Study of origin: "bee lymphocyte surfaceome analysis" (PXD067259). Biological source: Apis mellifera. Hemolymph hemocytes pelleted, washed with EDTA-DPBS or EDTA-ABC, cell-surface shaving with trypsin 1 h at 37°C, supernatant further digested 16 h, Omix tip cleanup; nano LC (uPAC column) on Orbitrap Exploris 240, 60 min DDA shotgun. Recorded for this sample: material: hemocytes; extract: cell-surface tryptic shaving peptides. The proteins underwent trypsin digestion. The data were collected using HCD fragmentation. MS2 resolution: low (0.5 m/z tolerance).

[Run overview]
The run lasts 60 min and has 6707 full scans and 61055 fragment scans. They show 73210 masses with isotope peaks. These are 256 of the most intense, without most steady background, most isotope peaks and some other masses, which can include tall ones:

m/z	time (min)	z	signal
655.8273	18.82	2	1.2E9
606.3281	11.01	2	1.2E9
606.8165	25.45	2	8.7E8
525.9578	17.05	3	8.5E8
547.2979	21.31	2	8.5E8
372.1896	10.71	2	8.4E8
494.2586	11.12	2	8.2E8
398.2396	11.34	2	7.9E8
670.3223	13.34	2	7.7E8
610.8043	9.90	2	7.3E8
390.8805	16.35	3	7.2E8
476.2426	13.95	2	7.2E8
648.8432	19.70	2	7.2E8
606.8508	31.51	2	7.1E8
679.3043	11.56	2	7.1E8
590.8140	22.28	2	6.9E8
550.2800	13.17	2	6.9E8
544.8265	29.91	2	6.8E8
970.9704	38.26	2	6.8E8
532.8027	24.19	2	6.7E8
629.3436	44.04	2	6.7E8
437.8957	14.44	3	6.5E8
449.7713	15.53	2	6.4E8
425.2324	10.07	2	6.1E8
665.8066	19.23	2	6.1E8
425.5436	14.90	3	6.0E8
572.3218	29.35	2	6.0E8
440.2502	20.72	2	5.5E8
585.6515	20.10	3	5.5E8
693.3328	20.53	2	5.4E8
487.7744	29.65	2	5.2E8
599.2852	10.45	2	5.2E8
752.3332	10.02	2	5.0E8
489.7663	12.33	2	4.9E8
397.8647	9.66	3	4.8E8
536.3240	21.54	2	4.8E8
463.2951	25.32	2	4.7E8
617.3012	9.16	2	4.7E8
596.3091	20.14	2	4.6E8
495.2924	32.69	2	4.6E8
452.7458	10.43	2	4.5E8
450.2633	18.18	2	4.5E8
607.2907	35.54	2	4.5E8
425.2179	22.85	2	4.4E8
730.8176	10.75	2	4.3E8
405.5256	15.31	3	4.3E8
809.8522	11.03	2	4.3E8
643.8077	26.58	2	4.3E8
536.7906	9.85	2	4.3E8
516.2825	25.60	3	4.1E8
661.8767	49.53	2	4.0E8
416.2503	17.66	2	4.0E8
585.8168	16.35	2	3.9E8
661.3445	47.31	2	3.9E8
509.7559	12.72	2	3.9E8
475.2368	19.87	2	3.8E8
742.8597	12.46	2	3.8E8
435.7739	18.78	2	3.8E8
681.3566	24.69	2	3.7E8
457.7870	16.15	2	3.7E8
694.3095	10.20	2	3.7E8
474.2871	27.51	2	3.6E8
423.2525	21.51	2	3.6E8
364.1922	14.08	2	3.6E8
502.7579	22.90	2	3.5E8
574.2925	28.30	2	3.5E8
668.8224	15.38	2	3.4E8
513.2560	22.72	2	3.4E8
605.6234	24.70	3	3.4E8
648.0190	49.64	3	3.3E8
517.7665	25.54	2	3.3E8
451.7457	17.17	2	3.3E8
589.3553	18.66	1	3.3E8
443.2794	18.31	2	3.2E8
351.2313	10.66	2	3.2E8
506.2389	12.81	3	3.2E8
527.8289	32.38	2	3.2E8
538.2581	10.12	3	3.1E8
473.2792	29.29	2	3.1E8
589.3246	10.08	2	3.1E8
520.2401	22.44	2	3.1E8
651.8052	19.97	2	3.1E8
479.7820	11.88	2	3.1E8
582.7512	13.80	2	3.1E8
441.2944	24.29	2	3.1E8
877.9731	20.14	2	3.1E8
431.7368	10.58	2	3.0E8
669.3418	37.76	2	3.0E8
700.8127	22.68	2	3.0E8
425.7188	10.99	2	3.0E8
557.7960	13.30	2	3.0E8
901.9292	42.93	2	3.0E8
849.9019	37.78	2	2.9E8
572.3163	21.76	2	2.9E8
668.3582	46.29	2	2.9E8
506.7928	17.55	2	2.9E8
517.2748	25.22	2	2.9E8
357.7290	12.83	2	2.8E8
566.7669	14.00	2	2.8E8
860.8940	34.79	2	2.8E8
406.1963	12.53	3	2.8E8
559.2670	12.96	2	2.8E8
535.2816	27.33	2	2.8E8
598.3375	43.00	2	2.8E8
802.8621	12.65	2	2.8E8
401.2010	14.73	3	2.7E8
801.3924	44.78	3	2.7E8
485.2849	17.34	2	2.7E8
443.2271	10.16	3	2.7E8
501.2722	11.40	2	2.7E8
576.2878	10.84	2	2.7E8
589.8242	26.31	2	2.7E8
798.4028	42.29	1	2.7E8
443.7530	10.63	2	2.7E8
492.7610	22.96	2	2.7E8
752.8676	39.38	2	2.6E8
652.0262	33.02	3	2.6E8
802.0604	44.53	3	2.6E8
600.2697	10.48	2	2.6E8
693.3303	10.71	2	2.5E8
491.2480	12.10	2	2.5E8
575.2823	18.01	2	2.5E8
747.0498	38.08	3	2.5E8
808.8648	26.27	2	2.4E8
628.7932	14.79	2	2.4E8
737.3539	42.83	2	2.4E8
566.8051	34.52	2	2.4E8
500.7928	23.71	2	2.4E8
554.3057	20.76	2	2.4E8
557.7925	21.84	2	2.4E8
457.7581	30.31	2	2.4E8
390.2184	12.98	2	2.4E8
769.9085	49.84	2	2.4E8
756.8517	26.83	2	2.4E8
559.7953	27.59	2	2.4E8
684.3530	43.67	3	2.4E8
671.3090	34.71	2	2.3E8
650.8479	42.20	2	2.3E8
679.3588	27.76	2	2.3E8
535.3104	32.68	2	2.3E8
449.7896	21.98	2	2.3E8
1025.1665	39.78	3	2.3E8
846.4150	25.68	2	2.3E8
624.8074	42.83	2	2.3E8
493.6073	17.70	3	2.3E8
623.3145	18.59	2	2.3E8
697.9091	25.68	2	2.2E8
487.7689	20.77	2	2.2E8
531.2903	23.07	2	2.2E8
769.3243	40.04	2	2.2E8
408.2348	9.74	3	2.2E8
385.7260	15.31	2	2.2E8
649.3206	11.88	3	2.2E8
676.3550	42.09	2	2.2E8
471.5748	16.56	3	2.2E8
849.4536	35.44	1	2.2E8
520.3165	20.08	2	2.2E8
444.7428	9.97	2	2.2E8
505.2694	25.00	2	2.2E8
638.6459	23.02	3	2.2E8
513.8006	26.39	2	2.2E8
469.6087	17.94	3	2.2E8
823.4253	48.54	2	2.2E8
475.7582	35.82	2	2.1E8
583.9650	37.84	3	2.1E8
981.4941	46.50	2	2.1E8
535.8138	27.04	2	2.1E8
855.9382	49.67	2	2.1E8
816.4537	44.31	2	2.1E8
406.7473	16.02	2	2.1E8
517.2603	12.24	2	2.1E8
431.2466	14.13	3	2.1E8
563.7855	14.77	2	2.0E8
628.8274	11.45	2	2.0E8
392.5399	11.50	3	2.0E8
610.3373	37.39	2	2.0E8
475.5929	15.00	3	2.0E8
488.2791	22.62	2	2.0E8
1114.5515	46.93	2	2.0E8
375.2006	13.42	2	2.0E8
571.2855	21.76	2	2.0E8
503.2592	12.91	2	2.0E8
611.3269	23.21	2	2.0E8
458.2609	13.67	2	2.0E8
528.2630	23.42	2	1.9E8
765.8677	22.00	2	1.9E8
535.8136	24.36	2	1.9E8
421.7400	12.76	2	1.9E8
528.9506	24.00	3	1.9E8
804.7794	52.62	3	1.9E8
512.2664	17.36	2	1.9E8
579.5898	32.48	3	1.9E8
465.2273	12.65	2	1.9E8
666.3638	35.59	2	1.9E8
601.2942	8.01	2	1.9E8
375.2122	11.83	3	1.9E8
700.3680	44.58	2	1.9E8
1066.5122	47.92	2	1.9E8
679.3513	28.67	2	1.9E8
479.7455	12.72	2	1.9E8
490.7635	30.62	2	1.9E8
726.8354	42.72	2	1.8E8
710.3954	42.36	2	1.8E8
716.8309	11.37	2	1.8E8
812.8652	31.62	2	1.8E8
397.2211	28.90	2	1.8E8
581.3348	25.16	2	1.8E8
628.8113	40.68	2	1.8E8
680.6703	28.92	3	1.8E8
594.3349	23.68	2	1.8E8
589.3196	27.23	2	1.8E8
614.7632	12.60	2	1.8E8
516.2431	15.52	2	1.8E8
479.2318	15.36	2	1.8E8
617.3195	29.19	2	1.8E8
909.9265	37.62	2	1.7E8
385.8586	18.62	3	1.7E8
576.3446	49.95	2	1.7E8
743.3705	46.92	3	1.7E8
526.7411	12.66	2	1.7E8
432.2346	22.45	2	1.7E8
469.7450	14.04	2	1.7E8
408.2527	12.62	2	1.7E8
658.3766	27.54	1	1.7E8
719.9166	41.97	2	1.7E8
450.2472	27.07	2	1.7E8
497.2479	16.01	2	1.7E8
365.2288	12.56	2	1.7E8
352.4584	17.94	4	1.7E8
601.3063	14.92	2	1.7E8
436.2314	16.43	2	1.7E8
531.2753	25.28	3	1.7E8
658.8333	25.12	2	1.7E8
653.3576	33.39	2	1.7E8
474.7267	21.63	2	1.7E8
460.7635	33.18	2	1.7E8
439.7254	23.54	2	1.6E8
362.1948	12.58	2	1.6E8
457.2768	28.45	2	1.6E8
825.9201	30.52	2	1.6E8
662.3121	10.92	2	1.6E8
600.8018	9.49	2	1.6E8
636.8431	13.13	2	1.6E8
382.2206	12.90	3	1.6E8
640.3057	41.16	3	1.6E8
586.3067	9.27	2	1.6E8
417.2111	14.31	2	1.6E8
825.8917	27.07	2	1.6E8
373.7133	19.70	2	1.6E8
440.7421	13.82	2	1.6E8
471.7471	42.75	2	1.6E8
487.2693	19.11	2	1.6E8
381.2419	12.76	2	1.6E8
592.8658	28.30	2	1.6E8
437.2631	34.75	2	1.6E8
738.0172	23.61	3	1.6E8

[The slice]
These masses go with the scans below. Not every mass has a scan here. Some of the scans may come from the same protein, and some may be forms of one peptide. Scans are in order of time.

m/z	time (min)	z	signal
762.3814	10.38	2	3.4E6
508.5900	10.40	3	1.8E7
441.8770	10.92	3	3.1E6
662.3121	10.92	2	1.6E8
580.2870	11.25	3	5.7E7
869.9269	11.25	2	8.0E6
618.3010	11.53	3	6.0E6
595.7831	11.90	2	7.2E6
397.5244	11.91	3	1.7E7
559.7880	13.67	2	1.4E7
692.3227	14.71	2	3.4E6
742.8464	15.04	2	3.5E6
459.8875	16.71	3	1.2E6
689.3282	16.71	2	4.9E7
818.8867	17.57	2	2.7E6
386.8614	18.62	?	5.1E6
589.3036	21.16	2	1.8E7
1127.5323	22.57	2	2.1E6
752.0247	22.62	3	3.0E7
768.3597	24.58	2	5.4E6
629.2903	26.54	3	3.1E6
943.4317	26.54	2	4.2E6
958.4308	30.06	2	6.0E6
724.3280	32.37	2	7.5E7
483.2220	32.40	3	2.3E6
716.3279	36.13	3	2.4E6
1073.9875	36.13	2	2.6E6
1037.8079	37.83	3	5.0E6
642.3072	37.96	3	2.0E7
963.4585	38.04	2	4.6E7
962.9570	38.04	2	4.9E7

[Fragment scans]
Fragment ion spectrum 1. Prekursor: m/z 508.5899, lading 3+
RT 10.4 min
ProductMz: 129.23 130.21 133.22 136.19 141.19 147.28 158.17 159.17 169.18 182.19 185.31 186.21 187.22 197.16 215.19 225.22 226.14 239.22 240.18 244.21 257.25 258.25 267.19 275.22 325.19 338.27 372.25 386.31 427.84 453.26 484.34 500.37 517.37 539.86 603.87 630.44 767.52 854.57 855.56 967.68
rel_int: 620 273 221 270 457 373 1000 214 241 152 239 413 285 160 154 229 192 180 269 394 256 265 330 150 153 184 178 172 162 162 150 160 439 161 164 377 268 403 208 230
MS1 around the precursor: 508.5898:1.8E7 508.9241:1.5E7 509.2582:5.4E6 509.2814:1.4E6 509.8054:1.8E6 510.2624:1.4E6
Suggested sequence: NADQQLSHLNQQK - 99%
Protein: Bee antiviral protein-1 (bap-1, A0A222LPT2)
Interpreted peaks:
- a2, 158.17
- y1-18, 129.23
- y4, 517.37
- b2, 186.21
- y7, 854.57
- y5, 630.44
- y1, 147.28
- y6, 767.52
- y2-17, 258.25
- y2-18, 257.25
- b2-17, 169.18
- y8, 967.68
- y7 isotope, 855.56
- y3-17, 386.31
- y7^2+, 427.84
- y4-17, 500.37
- b4^2+, 215.19
- y2, 275.22
- y8^2+, 484.34

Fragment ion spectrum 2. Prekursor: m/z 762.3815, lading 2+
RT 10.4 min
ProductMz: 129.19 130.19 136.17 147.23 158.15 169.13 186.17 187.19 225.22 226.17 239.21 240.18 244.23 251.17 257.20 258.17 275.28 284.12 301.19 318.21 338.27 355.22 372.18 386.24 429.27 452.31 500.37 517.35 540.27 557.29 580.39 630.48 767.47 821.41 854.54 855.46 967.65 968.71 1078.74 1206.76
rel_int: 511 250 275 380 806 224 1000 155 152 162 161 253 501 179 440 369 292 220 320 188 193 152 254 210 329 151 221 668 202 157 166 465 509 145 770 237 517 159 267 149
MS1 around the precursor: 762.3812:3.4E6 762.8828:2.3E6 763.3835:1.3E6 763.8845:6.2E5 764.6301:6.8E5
Same neutral mass as scan 1, at another charge and at about the same time. Shared peaks include scan 1's b2, y1, y2, y4, y5, y6, y7 and y8.
Suggested sequence: NADQQLSHLNQQK - 99%
Protein: Bee antiviral protein-1 (bap-1, A0A222LPT2)
Interpreted peaks:
- b2, 186.17
- a2, 158.15
- y7, 854.54
- y4, 517.35
- y8, 967.65
- y1-18, 129.19
- y6, 767.47
- y5, 630.48
- y2-18, 257.20
- y1, 147.23
- b4, 429.27
- b3, 301.19
- y2, 275.28
- y9-17, 1078.74
- y7 isotope, 855.46
- b2-17, 169.13
- y4-17, 500.37
- b3-17, 284.12
- y3-17, 386.24
- b5-17, 540.27
- y8 isotope, 968.71
- b5, 557.29
- y10-17, 1206.76

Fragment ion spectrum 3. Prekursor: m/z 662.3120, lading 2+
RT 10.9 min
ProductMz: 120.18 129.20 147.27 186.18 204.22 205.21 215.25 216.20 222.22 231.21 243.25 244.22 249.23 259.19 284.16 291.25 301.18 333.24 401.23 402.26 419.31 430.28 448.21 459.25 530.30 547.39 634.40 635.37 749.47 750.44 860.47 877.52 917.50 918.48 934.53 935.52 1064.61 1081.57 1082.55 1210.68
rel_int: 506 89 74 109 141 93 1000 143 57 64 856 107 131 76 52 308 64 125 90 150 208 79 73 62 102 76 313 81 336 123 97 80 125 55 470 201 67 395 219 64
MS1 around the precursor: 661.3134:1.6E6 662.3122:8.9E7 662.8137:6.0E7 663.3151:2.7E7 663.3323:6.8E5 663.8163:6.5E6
Suggested sequence: IEFGQDSQQSGK - 99%
Protein: Bee antiviral protein-1 (bap-1, A0A222LPT2)
Interpreted peaks:
- a2, 215.25
- b2, 243.25
- immonium F, 120.18
- y9, 934.53
- y10, 1081.57
- y7, 749.47
- y6, 634.40
- y3, 291.25
- y10 isotope, 1082.55
- y4, 419.31
- y9 isotope, 935.52
- y4-17, 402.26
- y2, 204.22
- y9-17, 917.50
- y7 isotope, 750.44
- y2-18, 186.18
- y5-17, 530.30
- y8-17, 860.47
- y4-18, 401.23
- y1-18, 129.20
- y6 isotope, 635.37
- y8, 877.52
- y1, 147.27
- y10-17, 1064.61
- y11, 1210.68
- y9-17 isotope, 918.48

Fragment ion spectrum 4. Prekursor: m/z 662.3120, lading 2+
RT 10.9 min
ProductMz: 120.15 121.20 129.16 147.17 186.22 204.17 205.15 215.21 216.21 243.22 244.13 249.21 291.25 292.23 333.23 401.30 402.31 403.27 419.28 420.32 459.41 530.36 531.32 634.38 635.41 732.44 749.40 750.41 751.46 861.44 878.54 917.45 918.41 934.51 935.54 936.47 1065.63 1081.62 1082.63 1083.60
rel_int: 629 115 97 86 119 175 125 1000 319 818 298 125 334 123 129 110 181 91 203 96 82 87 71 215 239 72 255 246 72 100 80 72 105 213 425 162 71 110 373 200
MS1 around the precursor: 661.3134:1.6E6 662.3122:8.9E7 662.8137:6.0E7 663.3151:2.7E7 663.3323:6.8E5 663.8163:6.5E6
The same precursor as scan 3 and at about the same time. Recurring here: that scan's y1, y2, y3, y4, y6, y7, y9 and y10.
Suggested sequence: IEFGQDSQQSGK - 99%
Protein: Bee antiviral protein-1 (bap-1, A0A222LPT2)
Interpreted peaks:
- a2, 215.21
- b2, 243.22
- immonium F, 120.15
- y3, 291.25
- y7, 749.40
- y6, 634.38
- y9, 934.51
- y4, 419.28
- y4-17, 402.31
- y2, 204.17
- y2-18, 186.22
- y10, 1081.62
- y4-18, 401.30
- y1-18, 129.16
- y5-17, 530.36
- y1, 147.17
- y7-17, 732.44
- y9-17, 917.45

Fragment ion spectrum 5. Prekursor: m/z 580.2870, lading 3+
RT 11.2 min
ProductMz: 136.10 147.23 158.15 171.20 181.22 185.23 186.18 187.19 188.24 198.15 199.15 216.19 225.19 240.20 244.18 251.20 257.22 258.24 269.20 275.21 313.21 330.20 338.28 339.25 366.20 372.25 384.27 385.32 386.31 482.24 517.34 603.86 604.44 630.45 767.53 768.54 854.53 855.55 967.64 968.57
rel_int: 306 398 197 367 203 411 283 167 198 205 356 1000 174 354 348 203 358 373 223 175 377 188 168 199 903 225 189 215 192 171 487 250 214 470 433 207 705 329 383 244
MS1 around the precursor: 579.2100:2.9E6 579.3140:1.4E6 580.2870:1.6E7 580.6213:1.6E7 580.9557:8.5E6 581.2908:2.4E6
Compared with scan 2, this peptide measures about 215.09 Da heavier. The peaks in common include scan 2's y1, y2, y4, y5, y6, y7 and y8.
Suggested sequence: TNNADQQLSHLNQQK - 99%
Protein: Bee antiviral protein-1 (bap-1, A0A222LPT2)
Interpreted peaks:
- b2, 216.19
- y9^3+, 366.20
- y7, 854.53
- y4, 517.34
- y5, 630.45
- y6, 767.53
- y1, 147.23
- y8, 967.64
- b3-17, 313.21
- y2-18, 257.22
- b2-17, 199.15
- y7 isotope, 855.55
- y8 isotope, 968.57
- y3-18, 385.32
- y6 isotope, 768.54
- b2-18, 198.15
- a2, 188.24
- b4-17 or y6^2+, 384.27
- b3, 330.20
- y2, 275.21

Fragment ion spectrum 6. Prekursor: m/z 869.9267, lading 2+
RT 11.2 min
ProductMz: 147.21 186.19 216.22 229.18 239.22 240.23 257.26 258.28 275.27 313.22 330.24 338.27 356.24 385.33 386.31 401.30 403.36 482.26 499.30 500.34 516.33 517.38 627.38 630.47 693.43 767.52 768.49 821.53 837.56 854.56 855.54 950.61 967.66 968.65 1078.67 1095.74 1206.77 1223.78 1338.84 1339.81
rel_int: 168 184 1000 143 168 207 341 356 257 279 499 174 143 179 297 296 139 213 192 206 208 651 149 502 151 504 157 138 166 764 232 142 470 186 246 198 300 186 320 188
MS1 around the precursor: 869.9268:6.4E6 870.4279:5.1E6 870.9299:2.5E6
The same neutral mass as scan 5, in a different charge state and at about the same time. The peaks in common include that scan's b3, y1, y2, y4, y5, y6, y7 and y8.
Suggested sequence: TNNADQQLSHLNQQK - 99%
Protein: Bee antiviral protein-1 (bap-1, A0A222LPT2)
Interpreted peaks:
- b2, 216.22
- y7, 854.56
- y4, 517.38
- y6, 767.52
- y5, 630.47
- b3, 330.24
- y8, 967.66
- y2-17, 258.28
- y2-18, 257.26
- y11, 1338.84
- y10-17, 1206.77
- y3-17, 386.31
- b4, 401.30
- b3-17, 313.22
- y2, 275.27
- y9-17, 1078.67
- y7 isotope, 855.54
- b5, 516.33
- y4-17, 500.34
- y9, 1095.74
- b5-17, 499.30
- y11 isotope, 1339.81
- y10, 1223.78
- y8 isotope, 968.65
- y3-18, 385.33
- y1, 147.21
- y7-17, 837.56
- y6 isotope, 768.49
- b6-17, 627.38
- y8-17, 950.61
- y3, 403.36

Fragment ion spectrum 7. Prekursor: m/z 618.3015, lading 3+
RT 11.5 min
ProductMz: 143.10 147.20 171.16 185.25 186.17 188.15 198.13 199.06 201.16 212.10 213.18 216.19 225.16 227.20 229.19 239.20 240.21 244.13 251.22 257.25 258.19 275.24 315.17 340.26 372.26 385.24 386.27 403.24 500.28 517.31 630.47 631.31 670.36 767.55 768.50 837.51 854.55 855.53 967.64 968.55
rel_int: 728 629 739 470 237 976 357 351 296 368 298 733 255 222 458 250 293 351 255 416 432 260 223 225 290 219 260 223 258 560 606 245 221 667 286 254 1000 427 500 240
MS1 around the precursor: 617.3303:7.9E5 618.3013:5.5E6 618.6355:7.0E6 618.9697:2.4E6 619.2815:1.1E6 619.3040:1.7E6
Against scan 5, this peptide measures about 114.04 Da heavier. Recurring here: that scan's y1, y2, y4, y5, y6, y7 and y8.
Suggested sequence: NTNNADQQLSHLNQQK - 99%
Protein: Bee antiviral protein-1 (bap-1, A0A222LPT2)
Interpreted peaks:
- y7, 854.55
- a2, 188.15
- b2, 216.19
- y6, 767.55
- y1, 147.20
- y5, 630.47
- y4, 517.31
- y8, 967.64
- y2-17 or b5^2+, 258.19
- y7 isotope, 855.53
- y2-18, 257.25
- y6 isotope, 768.50
- y2, 275.24
- y3-17, 386.27
- b9^2+ or y4-17, 500.28
- y7-17, 837.51
- y5 isotope, 631.31
- y8 isotope, 968.55
- y3, 403.24
- y3-18, 385.24

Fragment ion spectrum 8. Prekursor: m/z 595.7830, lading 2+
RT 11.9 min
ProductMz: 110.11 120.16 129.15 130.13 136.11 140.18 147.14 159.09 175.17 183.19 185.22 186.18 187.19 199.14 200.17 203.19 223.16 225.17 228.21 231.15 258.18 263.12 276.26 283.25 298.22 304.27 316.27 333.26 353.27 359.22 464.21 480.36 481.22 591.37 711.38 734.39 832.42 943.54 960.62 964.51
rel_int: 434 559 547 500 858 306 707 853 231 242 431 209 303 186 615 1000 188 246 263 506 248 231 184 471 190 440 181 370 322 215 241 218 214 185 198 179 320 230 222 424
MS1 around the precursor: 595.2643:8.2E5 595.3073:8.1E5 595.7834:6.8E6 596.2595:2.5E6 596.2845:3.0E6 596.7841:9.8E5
Suggested sequence: TEQSHQFWK - 99%
Protein: Bee antiviral protein-1 (bap-1, A0A222LPT2)
Interpreted peaks:
- a2, 203.19
- immonium W, 159.09
- y1, 147.14
- immonium F, 120.16
- y1-18, 129.15
- b2, 231.15
- immonium H, 110.11
- y2, 333.26
- y6, 832.42
- y7-17, 943.54
- y7, 960.62
- y3, 480.36
- b3, 359.22
- b6, 711.38
- y4-17, 591.37
- y2-17, 316.27

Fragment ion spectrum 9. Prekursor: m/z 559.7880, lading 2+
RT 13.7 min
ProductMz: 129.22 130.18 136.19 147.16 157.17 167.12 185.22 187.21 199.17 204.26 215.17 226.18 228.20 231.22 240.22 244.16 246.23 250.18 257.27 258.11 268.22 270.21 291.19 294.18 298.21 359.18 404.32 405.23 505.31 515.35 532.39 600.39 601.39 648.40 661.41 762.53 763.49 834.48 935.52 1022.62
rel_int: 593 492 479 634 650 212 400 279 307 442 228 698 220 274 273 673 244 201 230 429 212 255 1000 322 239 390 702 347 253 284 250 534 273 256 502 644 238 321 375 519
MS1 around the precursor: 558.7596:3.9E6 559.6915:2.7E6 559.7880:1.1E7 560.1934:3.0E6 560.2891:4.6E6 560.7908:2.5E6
Suggested sequence: ENLTEQISGK - 99%
Protein: Bee antiviral protein-1 (bap-1, A0A222LPT2)
Interpreted peaks:
- y3, 291.19
- y4, 404.32
- b2-18, 226.18
- b2, 244.16
- y7, 762.53
- y1, 147.16
- y1-18, 129.22
- y6, 661.41
- y2, 204.26
- y5-17, 515.35
- y2-17, 187.21
- y5, 532.39
- y7 isotope, 763.49

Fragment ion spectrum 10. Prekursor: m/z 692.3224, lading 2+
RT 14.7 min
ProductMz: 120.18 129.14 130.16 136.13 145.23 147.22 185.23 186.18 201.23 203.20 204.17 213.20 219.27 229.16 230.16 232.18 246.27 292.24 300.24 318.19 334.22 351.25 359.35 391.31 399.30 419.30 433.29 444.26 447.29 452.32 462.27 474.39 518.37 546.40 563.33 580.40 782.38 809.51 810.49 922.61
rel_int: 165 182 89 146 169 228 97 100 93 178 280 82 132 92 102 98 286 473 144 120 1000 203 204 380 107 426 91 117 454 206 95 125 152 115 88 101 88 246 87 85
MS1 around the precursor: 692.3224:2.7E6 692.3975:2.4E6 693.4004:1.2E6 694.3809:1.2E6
Suggested sequence: SGSDDLTQQTFGK - 99%
Protein: Bee antiviral protein-1 (bap-1, A0A222LPT2)
Interpreted peaks:
- y3-17, 334.22
- y2 or a3, 204.17
- y7, 809.51
- y1, 147.22
- y4, 452.32
- y3, 351.25
- y1-18, 129.14
- b2, 145.23
- immonium F, 120.18
- b5-18, 444.26
- y5, 580.40
- y2-18, 186.18
- b3, 232.18
- b5, 462.27
- y5-17, 563.33
- y7 isotope, 810.49
- y8, 922.61

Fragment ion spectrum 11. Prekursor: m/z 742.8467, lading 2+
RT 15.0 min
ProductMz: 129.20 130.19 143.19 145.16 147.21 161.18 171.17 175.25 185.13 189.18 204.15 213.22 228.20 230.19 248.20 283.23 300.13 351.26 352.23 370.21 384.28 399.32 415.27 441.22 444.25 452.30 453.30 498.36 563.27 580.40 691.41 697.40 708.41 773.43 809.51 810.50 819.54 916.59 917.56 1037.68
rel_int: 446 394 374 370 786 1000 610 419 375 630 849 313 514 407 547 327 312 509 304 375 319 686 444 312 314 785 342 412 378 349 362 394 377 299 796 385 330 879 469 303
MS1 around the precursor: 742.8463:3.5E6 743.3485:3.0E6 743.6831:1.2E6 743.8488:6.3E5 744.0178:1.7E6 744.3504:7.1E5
Relative to scan 10, the neutral mass is about 101.05 Da heavier. The peaks in common include that scan's y1, y3, y4, y5 and y7. Moved by the same mass: that scan's b5 to 563.27 (b6 here).
Suggested sequence: TSGSDDLTQQTFGK - 99%
Protein: Bee antiviral protein-1 (bap-1, A0A222LPT2)
Interpreted peaks:
- a2, 161.18
- y2, 204.15
- y7, 809.51
- y1, 147.21
- y4, 452.30
- b2, 189.18
- b2-18, 171.17
- b3-18, 228.20
- y3, 351.26
- y1-18, 129.20
- y7 isotope, 810.50
- b6, 563.27
- y6, 708.41
- y5, 580.40
- y9, 1037.68

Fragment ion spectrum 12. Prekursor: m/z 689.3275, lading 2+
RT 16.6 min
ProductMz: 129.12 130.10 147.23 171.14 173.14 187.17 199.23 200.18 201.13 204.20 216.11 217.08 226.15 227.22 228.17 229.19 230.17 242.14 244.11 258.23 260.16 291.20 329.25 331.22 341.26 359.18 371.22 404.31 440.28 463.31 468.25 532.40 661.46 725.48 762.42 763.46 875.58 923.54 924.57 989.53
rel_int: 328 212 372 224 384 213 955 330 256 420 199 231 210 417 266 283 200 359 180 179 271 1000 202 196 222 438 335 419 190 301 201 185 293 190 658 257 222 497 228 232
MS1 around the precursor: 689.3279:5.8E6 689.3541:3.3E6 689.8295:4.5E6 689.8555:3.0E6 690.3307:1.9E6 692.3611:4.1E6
Against scan 9, the neutral mass is about 259.08 Da heavier. Shared peaks include that scan's y1, y2, y3, y4, y5, y6 and y7.
Suggested sequence: DGSENLTEQISGK - 99%
Protein: Bee antiviral protein-1 (bap-1, A0A222LPT2)
Interpreted peaks:
- y3, 291.20
- y7, 762.42
- y2, 204.20
- y4, 404.31
- b2, 173.14
- y1, 147.23
- b3-18, 242.14
- b4-18, 371.22
- y1-18, 129.12
- y6, 661.46
- b3, 260.16
- y7 isotope, 763.46
- y9, 989.53
- y8, 875.58
- y2-17, 187.17
- y6^2+, 331.22
- y5, 532.40

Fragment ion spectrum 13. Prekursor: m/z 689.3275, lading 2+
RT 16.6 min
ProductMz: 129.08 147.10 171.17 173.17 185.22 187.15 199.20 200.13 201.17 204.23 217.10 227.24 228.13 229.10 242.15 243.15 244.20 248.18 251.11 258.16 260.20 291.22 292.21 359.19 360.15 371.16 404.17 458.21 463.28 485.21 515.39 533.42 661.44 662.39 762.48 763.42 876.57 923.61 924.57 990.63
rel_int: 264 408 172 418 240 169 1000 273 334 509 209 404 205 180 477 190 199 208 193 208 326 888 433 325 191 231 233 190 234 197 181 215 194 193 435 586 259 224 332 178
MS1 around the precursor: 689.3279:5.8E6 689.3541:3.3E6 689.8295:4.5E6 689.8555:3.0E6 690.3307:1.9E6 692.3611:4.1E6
Same precursor as scan 12 and at about the same time. The peaks in common include scan 12's b2, b3, y1, y2, y3, y4, y6 and y7.
Suggested sequence: DGSENLTEQISGK - 99%
Protein: Bee antiviral protein-1 (bap-1, A0A222LPT2)
Interpreted peaks:
- y3, 291.22
- y2, 204.23
- b3-18, 242.15
- y7, 762.48
- b2, 173.17
- y1, 147.10
- b3, 260.20
- y1-18, 129.08
- y4, 404.17
- b4-18, 371.16
- b5-18, 485.21
- y6, 661.44
- y5-17, 515.39
- y2-17, 187.15

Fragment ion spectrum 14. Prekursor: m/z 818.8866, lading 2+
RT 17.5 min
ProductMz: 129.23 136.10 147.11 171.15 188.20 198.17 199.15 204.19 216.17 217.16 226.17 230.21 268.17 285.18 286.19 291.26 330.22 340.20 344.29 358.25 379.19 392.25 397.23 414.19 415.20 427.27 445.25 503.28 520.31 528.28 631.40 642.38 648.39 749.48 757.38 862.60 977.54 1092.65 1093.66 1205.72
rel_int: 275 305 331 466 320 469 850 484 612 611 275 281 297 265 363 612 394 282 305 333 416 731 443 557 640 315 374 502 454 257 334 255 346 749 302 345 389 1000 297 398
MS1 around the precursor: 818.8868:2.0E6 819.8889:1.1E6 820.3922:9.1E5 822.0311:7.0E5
Suggested sequence: QSSEIDDLTQQTSGK - 99%
Protein: Bee antiviral protein-1 (bap-1, A0A222LPT2)
Interpreted peaks:
- y10, 1092.65
- b2-17, 199.15
- y7, 749.48
- y4, 392.25
- b4-17, 415.20
- b2, 216.17
- y3, 291.26
- b4-18, 414.19
- y2, 204.19
- b2-18, 198.17
- y5, 520.31
- y11, 1205.72
- y9, 977.54
- b3-17, 286.19
- y6, 648.39
- y8, 862.60
- y1, 147.11
- a2, 188.20
- b7-18, 757.38
- y10 isotope, 1093.66
- y1-18, 129.23
- b3-18, 285.18
- b5-17, 528.28
- b6-18, 642.38

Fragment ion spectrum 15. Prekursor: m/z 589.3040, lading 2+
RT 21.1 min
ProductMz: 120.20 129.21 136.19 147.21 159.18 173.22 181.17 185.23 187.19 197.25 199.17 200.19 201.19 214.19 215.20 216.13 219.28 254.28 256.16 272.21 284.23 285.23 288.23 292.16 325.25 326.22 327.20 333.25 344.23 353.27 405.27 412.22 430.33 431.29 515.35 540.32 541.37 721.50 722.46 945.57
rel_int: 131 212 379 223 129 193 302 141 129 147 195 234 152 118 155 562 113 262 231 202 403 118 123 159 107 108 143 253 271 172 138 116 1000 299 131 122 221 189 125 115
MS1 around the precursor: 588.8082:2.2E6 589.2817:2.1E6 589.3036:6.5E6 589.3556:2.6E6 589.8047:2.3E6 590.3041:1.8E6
Suggested sequence: SQQIYQPWK - 99%
Protein: Bee antiviral protein-1 (bap-1, A0A222LPT2)
Interpreted peaks:
- y3, 430.33
- b2, 216.13
- immonium Y, 136.19
- y3 isotope, 431.29
- b3, 344.23
- y2, 333.25
- y1, 147.21
- y4-17, 541.37
- y1-18, 129.21
- b2-17, 199.17
- y5, 721.50
- b3-17, 327.20
- immonium W, 159.18
- y3-18, 412.22
- y7-17, 945.57
- b3-18, 326.22

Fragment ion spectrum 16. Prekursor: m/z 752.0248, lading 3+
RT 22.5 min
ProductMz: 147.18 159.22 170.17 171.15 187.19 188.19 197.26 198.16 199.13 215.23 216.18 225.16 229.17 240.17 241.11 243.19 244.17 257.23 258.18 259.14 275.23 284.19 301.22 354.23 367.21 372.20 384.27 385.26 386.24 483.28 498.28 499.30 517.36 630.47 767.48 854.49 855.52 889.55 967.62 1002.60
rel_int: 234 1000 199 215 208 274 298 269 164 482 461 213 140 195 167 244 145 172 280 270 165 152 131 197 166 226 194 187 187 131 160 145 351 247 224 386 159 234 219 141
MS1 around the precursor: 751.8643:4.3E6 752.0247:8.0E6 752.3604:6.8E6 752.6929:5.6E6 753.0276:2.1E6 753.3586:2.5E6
Relative to scan 7, the neutral mass is about 401.17 Da heavier. Recurring here: that scan's y1, y2, y4, y5, y6, y7 and y8.
Suggested sequence: QSWNTNNADQQLSHLNQQK - 90%
Protein: Bee antiviral protein-1 (bap-1, A0A222LPT2)
Interpreted peaks:
- immonium W, 159.22
- y7, 854.49
- y4, 517.36
- y2-17, 258.18
- a2, 188.19
- y5, 630.47
- y1, 147.18
- y6, 767.48
- y8, 967.62
- b3-18 or y6^2+, 384.27
- y2-18, 257.23
- y2, 275.23
- b4-18, 498.28
- y7 isotope, 855.52

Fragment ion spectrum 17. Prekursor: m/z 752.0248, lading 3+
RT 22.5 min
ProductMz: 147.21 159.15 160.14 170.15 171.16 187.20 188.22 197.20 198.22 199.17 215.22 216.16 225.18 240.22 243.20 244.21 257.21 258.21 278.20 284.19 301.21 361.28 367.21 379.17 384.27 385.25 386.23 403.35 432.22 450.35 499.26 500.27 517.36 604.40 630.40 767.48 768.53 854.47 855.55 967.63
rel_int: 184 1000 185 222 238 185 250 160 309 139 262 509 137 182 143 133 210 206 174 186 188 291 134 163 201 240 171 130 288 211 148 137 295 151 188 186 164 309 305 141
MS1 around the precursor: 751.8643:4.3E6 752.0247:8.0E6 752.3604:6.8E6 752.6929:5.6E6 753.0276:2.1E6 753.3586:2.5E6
The same precursor as scan 16 and at about the same time. The peaks in common include that scan's y1, y4, y5, y6, y7 and y8.
Suggested sequence: QSWNTNNADQQLSHLNQQK - 90%
Protein: Bee antiviral protein-1 (bap-1, A0A222LPT2)
Interpreted peaks:
- immonium W, 159.15
- b2, 216.16
- b2-18, 198.22
- y7, 854.47
- y4, 517.36
- a2, 188.22
- b3-17 or y3-18, 385.25
- y2-18, 257.21
- b3-18 or y6^2+, 384.27
- y5, 630.40
- y6, 767.48
- y1, 147.21
- b4-17 or y4-18, 499.26
- y8, 967.63
- y3, 403.35

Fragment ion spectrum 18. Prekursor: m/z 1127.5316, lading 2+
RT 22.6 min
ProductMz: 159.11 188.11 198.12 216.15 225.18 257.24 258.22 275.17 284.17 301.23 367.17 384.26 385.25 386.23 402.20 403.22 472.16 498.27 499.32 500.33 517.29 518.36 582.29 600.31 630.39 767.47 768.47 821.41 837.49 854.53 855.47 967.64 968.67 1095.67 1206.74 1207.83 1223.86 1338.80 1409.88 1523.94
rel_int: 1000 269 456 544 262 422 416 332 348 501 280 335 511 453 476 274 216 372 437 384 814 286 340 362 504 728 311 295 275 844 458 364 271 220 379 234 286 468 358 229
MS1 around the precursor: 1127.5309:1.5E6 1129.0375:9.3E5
The same neutral mass as scan 16, in a different charge state and at about the same time. The peaks in common include that scan's y2, y4, y5, y6, y7 and y8.
Suggested sequence: QSWNTNNADQQLSHLNQQK - 99%
Protein: Bee antiviral protein-1 (bap-1, A0A222LPT2)
Interpreted peaks:
- immonium W, 159.11
- y7, 854.53
- y4, 517.29
- y6, 767.47
- b2, 216.15
- y3-18 or b3-17, 385.25
- y5, 630.39
- b3, 402.20
- y11, 1338.80
- y7 isotope, 855.47
- b2-18, 198.12
- y4-18, 499.32
- y2-18, 257.24
- b4-18, 498.27
- y8, 967.64
- b5-17, 600.31
- y12, 1409.88
- b3-18, 384.26
- y2, 275.17
- y6 isotope, 768.47
- y10, 1223.86
- y4 isotope, 518.36
- y7-17, 837.49
- y8 isotope, 968.67
- a2, 188.11
- y13, 1523.94
- y9, 1095.67

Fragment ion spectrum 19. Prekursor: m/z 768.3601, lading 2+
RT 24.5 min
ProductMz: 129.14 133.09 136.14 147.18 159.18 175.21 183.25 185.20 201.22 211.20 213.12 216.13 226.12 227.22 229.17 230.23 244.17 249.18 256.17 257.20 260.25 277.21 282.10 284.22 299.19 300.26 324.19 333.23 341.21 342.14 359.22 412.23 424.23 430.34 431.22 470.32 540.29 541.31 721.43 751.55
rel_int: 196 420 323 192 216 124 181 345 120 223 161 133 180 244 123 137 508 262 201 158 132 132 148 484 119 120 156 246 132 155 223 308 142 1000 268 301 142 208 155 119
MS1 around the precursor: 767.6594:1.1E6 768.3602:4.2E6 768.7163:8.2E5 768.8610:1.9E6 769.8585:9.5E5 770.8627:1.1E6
Compared with scan 15, this peptide measures about 358.11 Da heavier. Shared peaks include that scan's y1, y2, y3 and y5.
Suggested sequence: DQDSQQIYQPWK - 99%
Protein: Bee antiviral protein-1 (bap-1, A0A222LPT2)
Interpreted peaks:
- y3, 430.34
- b2, 244.17
- immonium Y, 136.14
- y3-18, 412.23
- y3 isotope, 431.22
- y2, 333.23
- b2-17, 227.22
- b3, 359.22
- immonium W, 159.18
- y4-17, 541.31
- y1-18, 129.14
- y1, 147.18
- b2-18, 226.12
- b3-17, 342.14
- y5, 721.43
- y4-18, 540.29
- a2, 216.13
- b3-18, 341.21

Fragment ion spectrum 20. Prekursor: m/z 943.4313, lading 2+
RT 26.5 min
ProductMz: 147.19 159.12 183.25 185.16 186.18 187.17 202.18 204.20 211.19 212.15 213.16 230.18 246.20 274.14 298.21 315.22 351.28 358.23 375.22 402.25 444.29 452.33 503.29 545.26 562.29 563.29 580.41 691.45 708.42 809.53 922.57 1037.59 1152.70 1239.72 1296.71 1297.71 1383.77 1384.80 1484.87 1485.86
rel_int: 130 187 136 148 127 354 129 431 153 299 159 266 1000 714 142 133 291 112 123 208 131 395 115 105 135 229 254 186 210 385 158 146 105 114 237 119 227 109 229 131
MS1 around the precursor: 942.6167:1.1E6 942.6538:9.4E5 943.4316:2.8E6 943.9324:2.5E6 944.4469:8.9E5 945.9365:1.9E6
Compared with scan 11, this peptide measures about 401.17 Da heavier. Shared peaks include that scan's y1, y2, y3, y4, y5, y6, y7 and y9.
Suggested sequence: SWQTSGSDDLTQQTFGK - 99%
Protein: Bee antiviral protein-1 (bap-1, A0A222LPT2)
Interpreted peaks:
- a2, 246.20
- b2, 274.14
- y2, 204.20
- y4, 452.33
- y7, 809.53
- y2-17, 187.17
- y3, 351.28
- y5, 580.41
- y12, 1296.71
- y5-17, 563.29
- y14, 1484.87
- y13, 1383.77
- y6, 708.42
- b3, 402.25
- immonium W, 159.12
- y6-17, 691.45
- y8, 922.57
- y9, 1037.59
- a5, 562.29
- y14 isotope, 1485.86
- y1, 147.19
- y12 isotope, 1297.71
- b4, 503.29
- y11, 1239.72
- y13 isotope, 1384.80
- y10, 1152.70

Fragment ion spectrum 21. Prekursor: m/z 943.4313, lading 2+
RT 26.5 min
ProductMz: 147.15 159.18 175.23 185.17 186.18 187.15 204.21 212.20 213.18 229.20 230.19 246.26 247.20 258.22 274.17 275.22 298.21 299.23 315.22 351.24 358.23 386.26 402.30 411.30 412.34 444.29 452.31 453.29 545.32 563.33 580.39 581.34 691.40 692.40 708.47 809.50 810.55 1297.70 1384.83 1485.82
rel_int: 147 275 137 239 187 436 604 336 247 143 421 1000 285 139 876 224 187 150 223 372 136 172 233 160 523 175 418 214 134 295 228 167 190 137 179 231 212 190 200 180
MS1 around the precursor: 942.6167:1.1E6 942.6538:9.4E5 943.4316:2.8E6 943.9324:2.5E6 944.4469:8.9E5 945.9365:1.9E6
Same precursor as scan 20 and at about the same time. The peaks in common include scan 20's b3, y1, y2, y3, y4, y5, y6 and y7.
Suggested sequence: SWQTSGSDDLTQQTFGK - 99%
Protein: Bee antiviral protein-1 (bap-1, A0A222LPT2)
Interpreted peaks:
- a2, 246.26
- b2, 274.17
- y2, 204.21
- y2-17, 187.15
- y4, 452.31
- y3, 351.24
- y5-17, 563.33
- immonium W, 159.18
- b3, 402.30
- y7, 809.50
- y5, 580.39
- y6-17, 691.40
- y6, 708.47
- y1, 147.15

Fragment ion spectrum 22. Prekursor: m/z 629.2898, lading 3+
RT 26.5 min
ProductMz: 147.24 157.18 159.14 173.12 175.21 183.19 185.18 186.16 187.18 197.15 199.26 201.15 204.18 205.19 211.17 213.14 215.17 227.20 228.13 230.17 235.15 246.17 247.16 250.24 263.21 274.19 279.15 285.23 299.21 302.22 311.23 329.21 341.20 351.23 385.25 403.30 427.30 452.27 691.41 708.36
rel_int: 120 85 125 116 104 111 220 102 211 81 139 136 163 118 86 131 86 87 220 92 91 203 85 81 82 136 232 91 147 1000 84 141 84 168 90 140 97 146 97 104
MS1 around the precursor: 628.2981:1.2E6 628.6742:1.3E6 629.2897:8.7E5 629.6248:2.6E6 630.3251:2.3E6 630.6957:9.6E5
Same neutral mass as scan 20, in a different charge state and at about the same time. Shared peaks include that scan's b2, y1, y2, y3, y4 and y6.
Suggested sequence: SWQTSGSDDLTQQTFGK - 90%
Protein: Bee antiviral protein-1 (bap-1, A0A222LPT2)
Interpreted peaks:
- y2-17, 187.18
- a2, 246.17
- y3, 351.23
- y2, 204.18
- y4, 452.27
- b2, 274.19
- immonium W, 159.14
- y1, 147.24
- y6, 708.36
- y6-17, 691.41

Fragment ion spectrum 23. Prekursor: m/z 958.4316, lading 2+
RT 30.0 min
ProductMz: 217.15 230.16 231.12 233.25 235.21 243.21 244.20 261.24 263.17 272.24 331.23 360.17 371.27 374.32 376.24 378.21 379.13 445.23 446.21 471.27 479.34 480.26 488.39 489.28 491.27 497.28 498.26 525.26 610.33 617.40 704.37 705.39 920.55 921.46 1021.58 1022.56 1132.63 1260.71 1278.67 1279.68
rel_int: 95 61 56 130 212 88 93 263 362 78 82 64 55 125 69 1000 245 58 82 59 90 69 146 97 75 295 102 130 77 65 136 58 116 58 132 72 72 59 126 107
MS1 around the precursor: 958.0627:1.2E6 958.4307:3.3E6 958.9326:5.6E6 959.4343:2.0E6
Suggested sequence: FDDFIEQTSESENLNK - 99%
Protein: Bee antiviral protein-1 (bap-1, A0A222LPT2)
Interpreted peaks:
- b3, 378.21
- b2, 263.17
- a4, 497.28
- y2, 261.24
- b3 isotope, 379.13
- a2, 235.21
- y4, 488.39
- y6, 704.37
- y9, 1021.58
- b4, 525.26
- y11, 1278.67
- y3, 374.32
- y8, 920.55
- y11 isotope, 1279.68
- y2-17, 244.20
- y2-18, 243.21
- a5, 610.33
- y10-17, 1132.63
- y9 isotope, 1022.56
- y5, 617.40
- b3-18, 360.17
- y4-17, 471.27
- y11-18, 1260.71
- y8 isotope, 921.46
- y6 isotope, 705.39

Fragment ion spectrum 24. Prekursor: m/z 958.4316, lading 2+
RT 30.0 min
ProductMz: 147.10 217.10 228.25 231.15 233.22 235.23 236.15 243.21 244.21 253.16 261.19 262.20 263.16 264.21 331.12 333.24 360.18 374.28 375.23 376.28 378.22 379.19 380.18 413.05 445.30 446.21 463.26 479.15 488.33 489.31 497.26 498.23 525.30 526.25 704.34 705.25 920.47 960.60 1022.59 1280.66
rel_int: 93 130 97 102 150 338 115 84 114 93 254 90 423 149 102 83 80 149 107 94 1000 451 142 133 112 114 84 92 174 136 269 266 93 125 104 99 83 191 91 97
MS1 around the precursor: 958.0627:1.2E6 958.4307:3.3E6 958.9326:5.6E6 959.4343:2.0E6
Same precursor as scan 23 and at about the same time. Recurring here: scan 23's b2, b3, b4, y2, y3, y4, y6 and y8.
Suggested sequence: FDDFIEQTSESENLNK - 99%
Protein: Bee antiviral protein-1 (bap-1, A0A222LPT2)
Interpreted peaks:
- b3, 378.22
- b2, 263.16
- a2, 235.23
- a4, 497.26
- y2, 261.19
- y4, 488.33
- y3, 374.28
- y2-17, 244.21
- y6, 704.34
- y1, 147.10
- b4, 525.30
- y2-18, 243.21
- y8, 920.47
- b3-18, 360.18

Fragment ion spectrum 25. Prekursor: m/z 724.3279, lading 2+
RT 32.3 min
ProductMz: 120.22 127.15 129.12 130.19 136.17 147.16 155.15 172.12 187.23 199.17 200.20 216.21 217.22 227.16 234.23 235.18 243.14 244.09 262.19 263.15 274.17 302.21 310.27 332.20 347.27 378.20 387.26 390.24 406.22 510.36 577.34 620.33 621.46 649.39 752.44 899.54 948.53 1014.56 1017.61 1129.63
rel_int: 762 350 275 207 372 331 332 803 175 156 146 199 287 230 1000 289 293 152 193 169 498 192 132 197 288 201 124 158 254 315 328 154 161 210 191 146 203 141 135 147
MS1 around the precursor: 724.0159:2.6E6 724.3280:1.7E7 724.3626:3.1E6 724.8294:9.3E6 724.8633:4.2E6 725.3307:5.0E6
Suggested sequence: GNFDDFNQYISK - 99%
Protein: Bee antiviral protein-1 (bap-1, A0A222LPT2)
Interpreted peaks:
- y2, 234.23
- b2, 172.12
- immonium F, 120.22
- immonium Y, 136.17
- b2-17, 155.15
- y1, 147.16
- y4, 510.36
- y3, 347.27
- y2-17, 217.22
- y1-18, 129.12
- a4, 406.22
- y2-18, 216.21
- b3-17, 302.21
- y6, 752.44
- y5-17, 621.46
- y5-18, 620.33
- y9, 1129.63
- y7, 899.54
- y8, 1014.56

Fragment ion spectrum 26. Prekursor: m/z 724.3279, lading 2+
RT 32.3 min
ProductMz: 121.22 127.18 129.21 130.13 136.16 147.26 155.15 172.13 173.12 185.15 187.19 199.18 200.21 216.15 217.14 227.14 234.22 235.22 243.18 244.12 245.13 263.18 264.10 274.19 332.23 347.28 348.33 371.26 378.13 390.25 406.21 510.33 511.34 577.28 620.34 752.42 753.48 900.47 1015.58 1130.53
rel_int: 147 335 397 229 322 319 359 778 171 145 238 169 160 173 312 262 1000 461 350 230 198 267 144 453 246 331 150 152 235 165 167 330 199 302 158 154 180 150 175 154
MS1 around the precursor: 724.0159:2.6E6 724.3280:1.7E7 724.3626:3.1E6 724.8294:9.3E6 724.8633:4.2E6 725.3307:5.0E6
Same precursor as scan 25 and at about the same time. The peaks in common include that scan's b2, y1, y2, y3, y4 and y6.
Suggested sequence: GNFDDFNQYISK - 99%
Protein: Bee antiviral protein-1 (bap-1, A0A222LPT2)
Interpreted peaks:
- y2, 234.22
- b2, 172.13
- y1-18, 129.21
- b2-17, 155.15
- y3, 347.28
- y4, 510.33
- immonium Y, 136.16
- y1, 147.26
- y2-17, 217.14
- y2-18, 216.15
- a4, 406.21
- y5-18, 620.34
- y6, 752.42

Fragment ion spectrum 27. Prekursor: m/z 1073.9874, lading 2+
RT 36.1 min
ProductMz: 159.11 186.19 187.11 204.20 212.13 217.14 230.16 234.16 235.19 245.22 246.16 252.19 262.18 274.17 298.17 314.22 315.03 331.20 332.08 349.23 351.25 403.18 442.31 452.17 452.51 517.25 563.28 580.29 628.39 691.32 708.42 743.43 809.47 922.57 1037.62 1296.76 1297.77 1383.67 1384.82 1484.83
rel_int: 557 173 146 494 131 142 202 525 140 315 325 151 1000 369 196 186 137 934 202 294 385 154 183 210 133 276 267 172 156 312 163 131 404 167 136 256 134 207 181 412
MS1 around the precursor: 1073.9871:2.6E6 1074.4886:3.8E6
Against scan 20, this peptide measures about 261.11 Da heavier. Shared peaks include scan 20's y5, y6, y7, y8, y9, y12, y13 and y14.
Suggested sequence: NFSWQTSGSDDLTQQTFGK - 99%
Protein: Bee antiviral protein-1 (bap-1, A0A222LPT2)
Interpreted peaks:
- b2, 262.18
- b3-18, 331.20
- immonium W, 159.11
- a2, 234.16
- y2, 204.20
- y14, 1484.83
- y7, 809.47
- y3, 351.25
- b2-17, 245.22
- b3, 349.23
- b4-18, 517.25
- y5-17, 563.28
- y12, 1296.76
- y4, 452.17
- y13, 1383.67
- y13 isotope, 1384.82
- y2-18, 186.19
- y5, 580.29
- y8, 922.57
- y6, 708.42
- y9, 1037.62
- y12 isotope, 1297.77

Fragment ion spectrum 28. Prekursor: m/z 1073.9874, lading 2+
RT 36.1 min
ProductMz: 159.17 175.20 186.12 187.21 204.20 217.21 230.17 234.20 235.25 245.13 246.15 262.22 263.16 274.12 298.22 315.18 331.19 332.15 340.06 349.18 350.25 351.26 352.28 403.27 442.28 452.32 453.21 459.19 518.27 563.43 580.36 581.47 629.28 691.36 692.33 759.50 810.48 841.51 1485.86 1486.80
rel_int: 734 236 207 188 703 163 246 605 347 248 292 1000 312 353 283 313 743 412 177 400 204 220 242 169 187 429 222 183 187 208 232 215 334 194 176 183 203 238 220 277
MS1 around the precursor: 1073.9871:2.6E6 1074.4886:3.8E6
Same precursor as scan 27 and at about the same time. Recurring here: that scan's b2, b3, y2, y3, y4 and y5.
Suggested sequence: NFSWQTSGSDDLTQQTFGK - 90%
Protein: Bee antiviral protein-1 (bap-1, A0A222LPT2)
Interpreted peaks:
- b2, 262.22
- b3-18, 331.19
- immonium W, 159.17
- y2, 204.20
- a2, 234.20
- y4, 452.32
- b3, 349.18
- b2-17, 245.13
- y5, 580.36
- y3, 351.26
- y5-17, 563.43
- y2-18, 186.12
- y6-17, 691.36
- b4-17, 518.27

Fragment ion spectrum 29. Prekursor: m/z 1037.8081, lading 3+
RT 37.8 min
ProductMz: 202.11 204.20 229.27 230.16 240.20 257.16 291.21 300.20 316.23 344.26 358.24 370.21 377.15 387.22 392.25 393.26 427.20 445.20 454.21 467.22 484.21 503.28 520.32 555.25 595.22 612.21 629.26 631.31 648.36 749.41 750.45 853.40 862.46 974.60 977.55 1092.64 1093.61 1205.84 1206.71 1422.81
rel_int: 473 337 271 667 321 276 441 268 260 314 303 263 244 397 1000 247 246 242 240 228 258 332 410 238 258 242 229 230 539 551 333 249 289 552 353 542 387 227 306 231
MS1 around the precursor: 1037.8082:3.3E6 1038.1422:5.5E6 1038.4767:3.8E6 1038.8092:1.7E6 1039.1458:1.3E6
Compared with scan 14, this peptide measures about 1474.64 Da heavier. The peaks in common include scan 14's y3, y4, y5, y6, y7, y8, y9 and y10.
Suggested sequence: SNNANQQLNDFTQQSSEIDDLTQQTSGK - 99%
Protein: Bee antiviral protein-1 (bap-1, A0A222LPT2)
Interpreted peaks:
- y4, 392.25
- y7, 749.41
- y10, 1092.64
- y6, 648.36
- b2, 202.11
- y3, 291.21
- y5, 520.32
- b4, 387.22
- y10 isotope, 1093.61
- y9, 977.55
- y2, 204.20
- y7 isotope, 750.45
- y5-17, 503.28
- y8, 862.46
- b4-17, 370.21
- b3, 316.23
- b5-17, 484.21
- b8-17, 853.40
- y4 isotope, 393.26
- b6-17, 612.21
- y6-17, 631.31
- b6, 629.26

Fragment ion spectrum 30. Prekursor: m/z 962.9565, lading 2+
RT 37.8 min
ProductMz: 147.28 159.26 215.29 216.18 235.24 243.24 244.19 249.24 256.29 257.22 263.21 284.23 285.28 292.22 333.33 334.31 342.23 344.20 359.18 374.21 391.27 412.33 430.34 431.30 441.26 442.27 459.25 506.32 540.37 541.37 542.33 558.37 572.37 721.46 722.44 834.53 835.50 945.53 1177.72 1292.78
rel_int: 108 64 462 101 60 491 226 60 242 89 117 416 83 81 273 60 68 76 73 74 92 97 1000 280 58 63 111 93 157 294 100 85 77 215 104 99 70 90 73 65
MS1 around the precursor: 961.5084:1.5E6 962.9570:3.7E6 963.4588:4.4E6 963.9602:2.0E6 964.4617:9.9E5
Against scan 19, this peptide measures about 389.19 Da heavier. The peaks in common include scan 19's y1, y2, y3 and y5.
Suggested sequence: LEFDQDSQQIYQPWK - 99%
Protein: Bee antiviral protein-1 (bap-1, A0A222LPT2)
Interpreted peaks:
- y3, 430.34
- b2, 243.24
- a2, 215.29
- y4-17, 541.37
- y3 isotope, 431.30
- y2, 333.33
- y5, 721.46
- y4-18, 540.37
- y1, 147.28
- y5 isotope, 722.44
- y4-17 isotope, 542.33
- y6, 834.53
- y3-18, 412.33
- b8-18 or y7-17, 945.53
- y4, 558.37
- y9, 1177.72
- y10, 1292.78
- immonium W, 159.26

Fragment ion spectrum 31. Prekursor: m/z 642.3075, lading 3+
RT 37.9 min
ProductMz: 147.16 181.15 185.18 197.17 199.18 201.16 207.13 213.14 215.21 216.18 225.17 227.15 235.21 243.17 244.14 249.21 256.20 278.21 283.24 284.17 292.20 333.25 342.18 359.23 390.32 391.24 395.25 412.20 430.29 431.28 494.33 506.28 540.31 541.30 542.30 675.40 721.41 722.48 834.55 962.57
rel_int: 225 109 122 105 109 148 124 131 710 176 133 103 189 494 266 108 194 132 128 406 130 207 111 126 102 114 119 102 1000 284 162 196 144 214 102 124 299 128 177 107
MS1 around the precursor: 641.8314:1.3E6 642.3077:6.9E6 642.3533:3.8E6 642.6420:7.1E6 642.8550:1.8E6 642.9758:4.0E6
The same neutral mass as scan 30, in a different charge state and at about the same time. Shared peaks include scan 30's b2, y1, y2, y3, y5 and y6.
Suggested sequence: LEFDQDSQQIYQPWK - 99%
Protein: Bee antiviral protein-1 (bap-1, A0A222LPT2)
Interpreted peaks:
- y3, 430.29
- a2, 215.21
- b2, 243.17
- y5, 721.41
- y3 isotope, 431.28
- y1, 147.16
- y4-17, 541.30
- y2, 333.25
- y6, 834.55
- y4-18, 540.31
- b2-18, 225.17
- y5 isotope, 722.48
- b11-18^2+, 675.40
- y7, 962.57
- y4-17 isotope, 542.30
- b3, 390.32

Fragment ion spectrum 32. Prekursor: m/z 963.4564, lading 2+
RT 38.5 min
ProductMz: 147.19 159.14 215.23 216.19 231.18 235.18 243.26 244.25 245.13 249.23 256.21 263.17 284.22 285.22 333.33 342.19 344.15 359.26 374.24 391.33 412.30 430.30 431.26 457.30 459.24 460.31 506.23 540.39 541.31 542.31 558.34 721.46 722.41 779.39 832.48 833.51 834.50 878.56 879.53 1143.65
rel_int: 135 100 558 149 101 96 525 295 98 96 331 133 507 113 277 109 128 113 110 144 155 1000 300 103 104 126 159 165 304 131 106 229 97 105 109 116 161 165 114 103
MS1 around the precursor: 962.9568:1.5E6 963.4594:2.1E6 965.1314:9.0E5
Suggested sequence: LEFDQDSQQIYQPWK isolated at M+1 - 98%
Protein: Bee antiviral protein-1 (bap-1, A0A222LPT2)
Interpreted peaks:
- y3, 430.30
- a2, 215.23
- b2, 243.26
- y4-17, 541.31
- y3 isotope, 431.26
- y2, 333.33
- y5, 721.46
- y4-18, 540.39
- y6, 834.50
- y3-18, 412.30
- y1, 147.19
- y4-17 isotope, 542.31
- y4, 558.34
- immonium W, 159.14
- y5 isotope, 722.41

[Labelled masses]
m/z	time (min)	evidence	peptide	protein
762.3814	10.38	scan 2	NADQQLSHLNQQK	bap-1
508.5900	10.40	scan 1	NADQQLSHLNQQK	bap-1
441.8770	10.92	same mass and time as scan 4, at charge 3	IEFGQDSQQSGK	bap-1
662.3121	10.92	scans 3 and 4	IEFGQDSQQSGK	bap-1
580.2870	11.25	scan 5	TNNADQQLSHLNQQK	bap-1
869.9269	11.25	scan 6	TNNADQQLSHLNQQK	bap-1
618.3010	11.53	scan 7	NTNNADQQLSHLNQQK	bap-1
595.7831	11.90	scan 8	TEQSHQFWK	bap-1
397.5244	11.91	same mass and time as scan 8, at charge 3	TEQSHQFWK	bap-1
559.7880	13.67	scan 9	ENLTEQISGK	bap-1
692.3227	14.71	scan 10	SGSDDLTQQTFGK	bap-1
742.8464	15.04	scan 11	TSGSDDLTQQTFGK	bap-1
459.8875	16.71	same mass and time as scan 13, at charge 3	DGSENLTEQISGK	bap-1
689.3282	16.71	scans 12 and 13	DGSENLTEQISGK	bap-1
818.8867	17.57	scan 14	QSSEIDDLTQQTSGK	bap-1
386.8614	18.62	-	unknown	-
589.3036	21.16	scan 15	SQQIYQPWK	bap-1
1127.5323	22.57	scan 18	QSWNTNNADQQLSHLNQQK	bap-1
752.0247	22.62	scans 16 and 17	QSWNTNNADQQLSHLNQQK	bap-1
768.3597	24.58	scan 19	DQDSQQIYQPWK	bap-1
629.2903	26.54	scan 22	SWQTSGSDDLTQQTFGK	bap-1
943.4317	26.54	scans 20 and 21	SWQTSGSDDLTQQTFGK	bap-1
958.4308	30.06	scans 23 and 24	FDDFIEQTSESENLNK	bap-1
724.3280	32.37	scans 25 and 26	GNFDDFNQYISK	bap-1
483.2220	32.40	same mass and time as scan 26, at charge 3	GNFDDFNQYISK	bap-1
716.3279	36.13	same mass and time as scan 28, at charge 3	NFSWQTSGSDDLTQQTFGK	bap-1
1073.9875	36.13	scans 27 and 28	NFSWQTSGSDDLTQQTFGK	bap-1
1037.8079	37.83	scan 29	SNNANQQLNDFTQQSSEIDDLTQQTSGK	bap-1
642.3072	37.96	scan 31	LEFDQDSQQIYQPWK	bap-1
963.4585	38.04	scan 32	LEFDQDSQQIYQPWK isolated at M+1	bap-1
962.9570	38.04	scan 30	LEFDQDSQQIYQPWK	bap-1

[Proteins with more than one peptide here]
- Scans 1, 2, 3, 4, 5, 6, 7, 8, 9, 10, 11, 12, 13, 14, 15, 16, 17, 18, 19, 20, 21, 22, 23, 24, 25, 26, 27, 28, 29, 30, 31 and 32: 19 peptides of Bee antiviral protein-1 (bap-1, A0A222LPT2). These scans cover residues 719-777, 784-792, 810-821, 834-880 and 890-905 of its 1511 residues.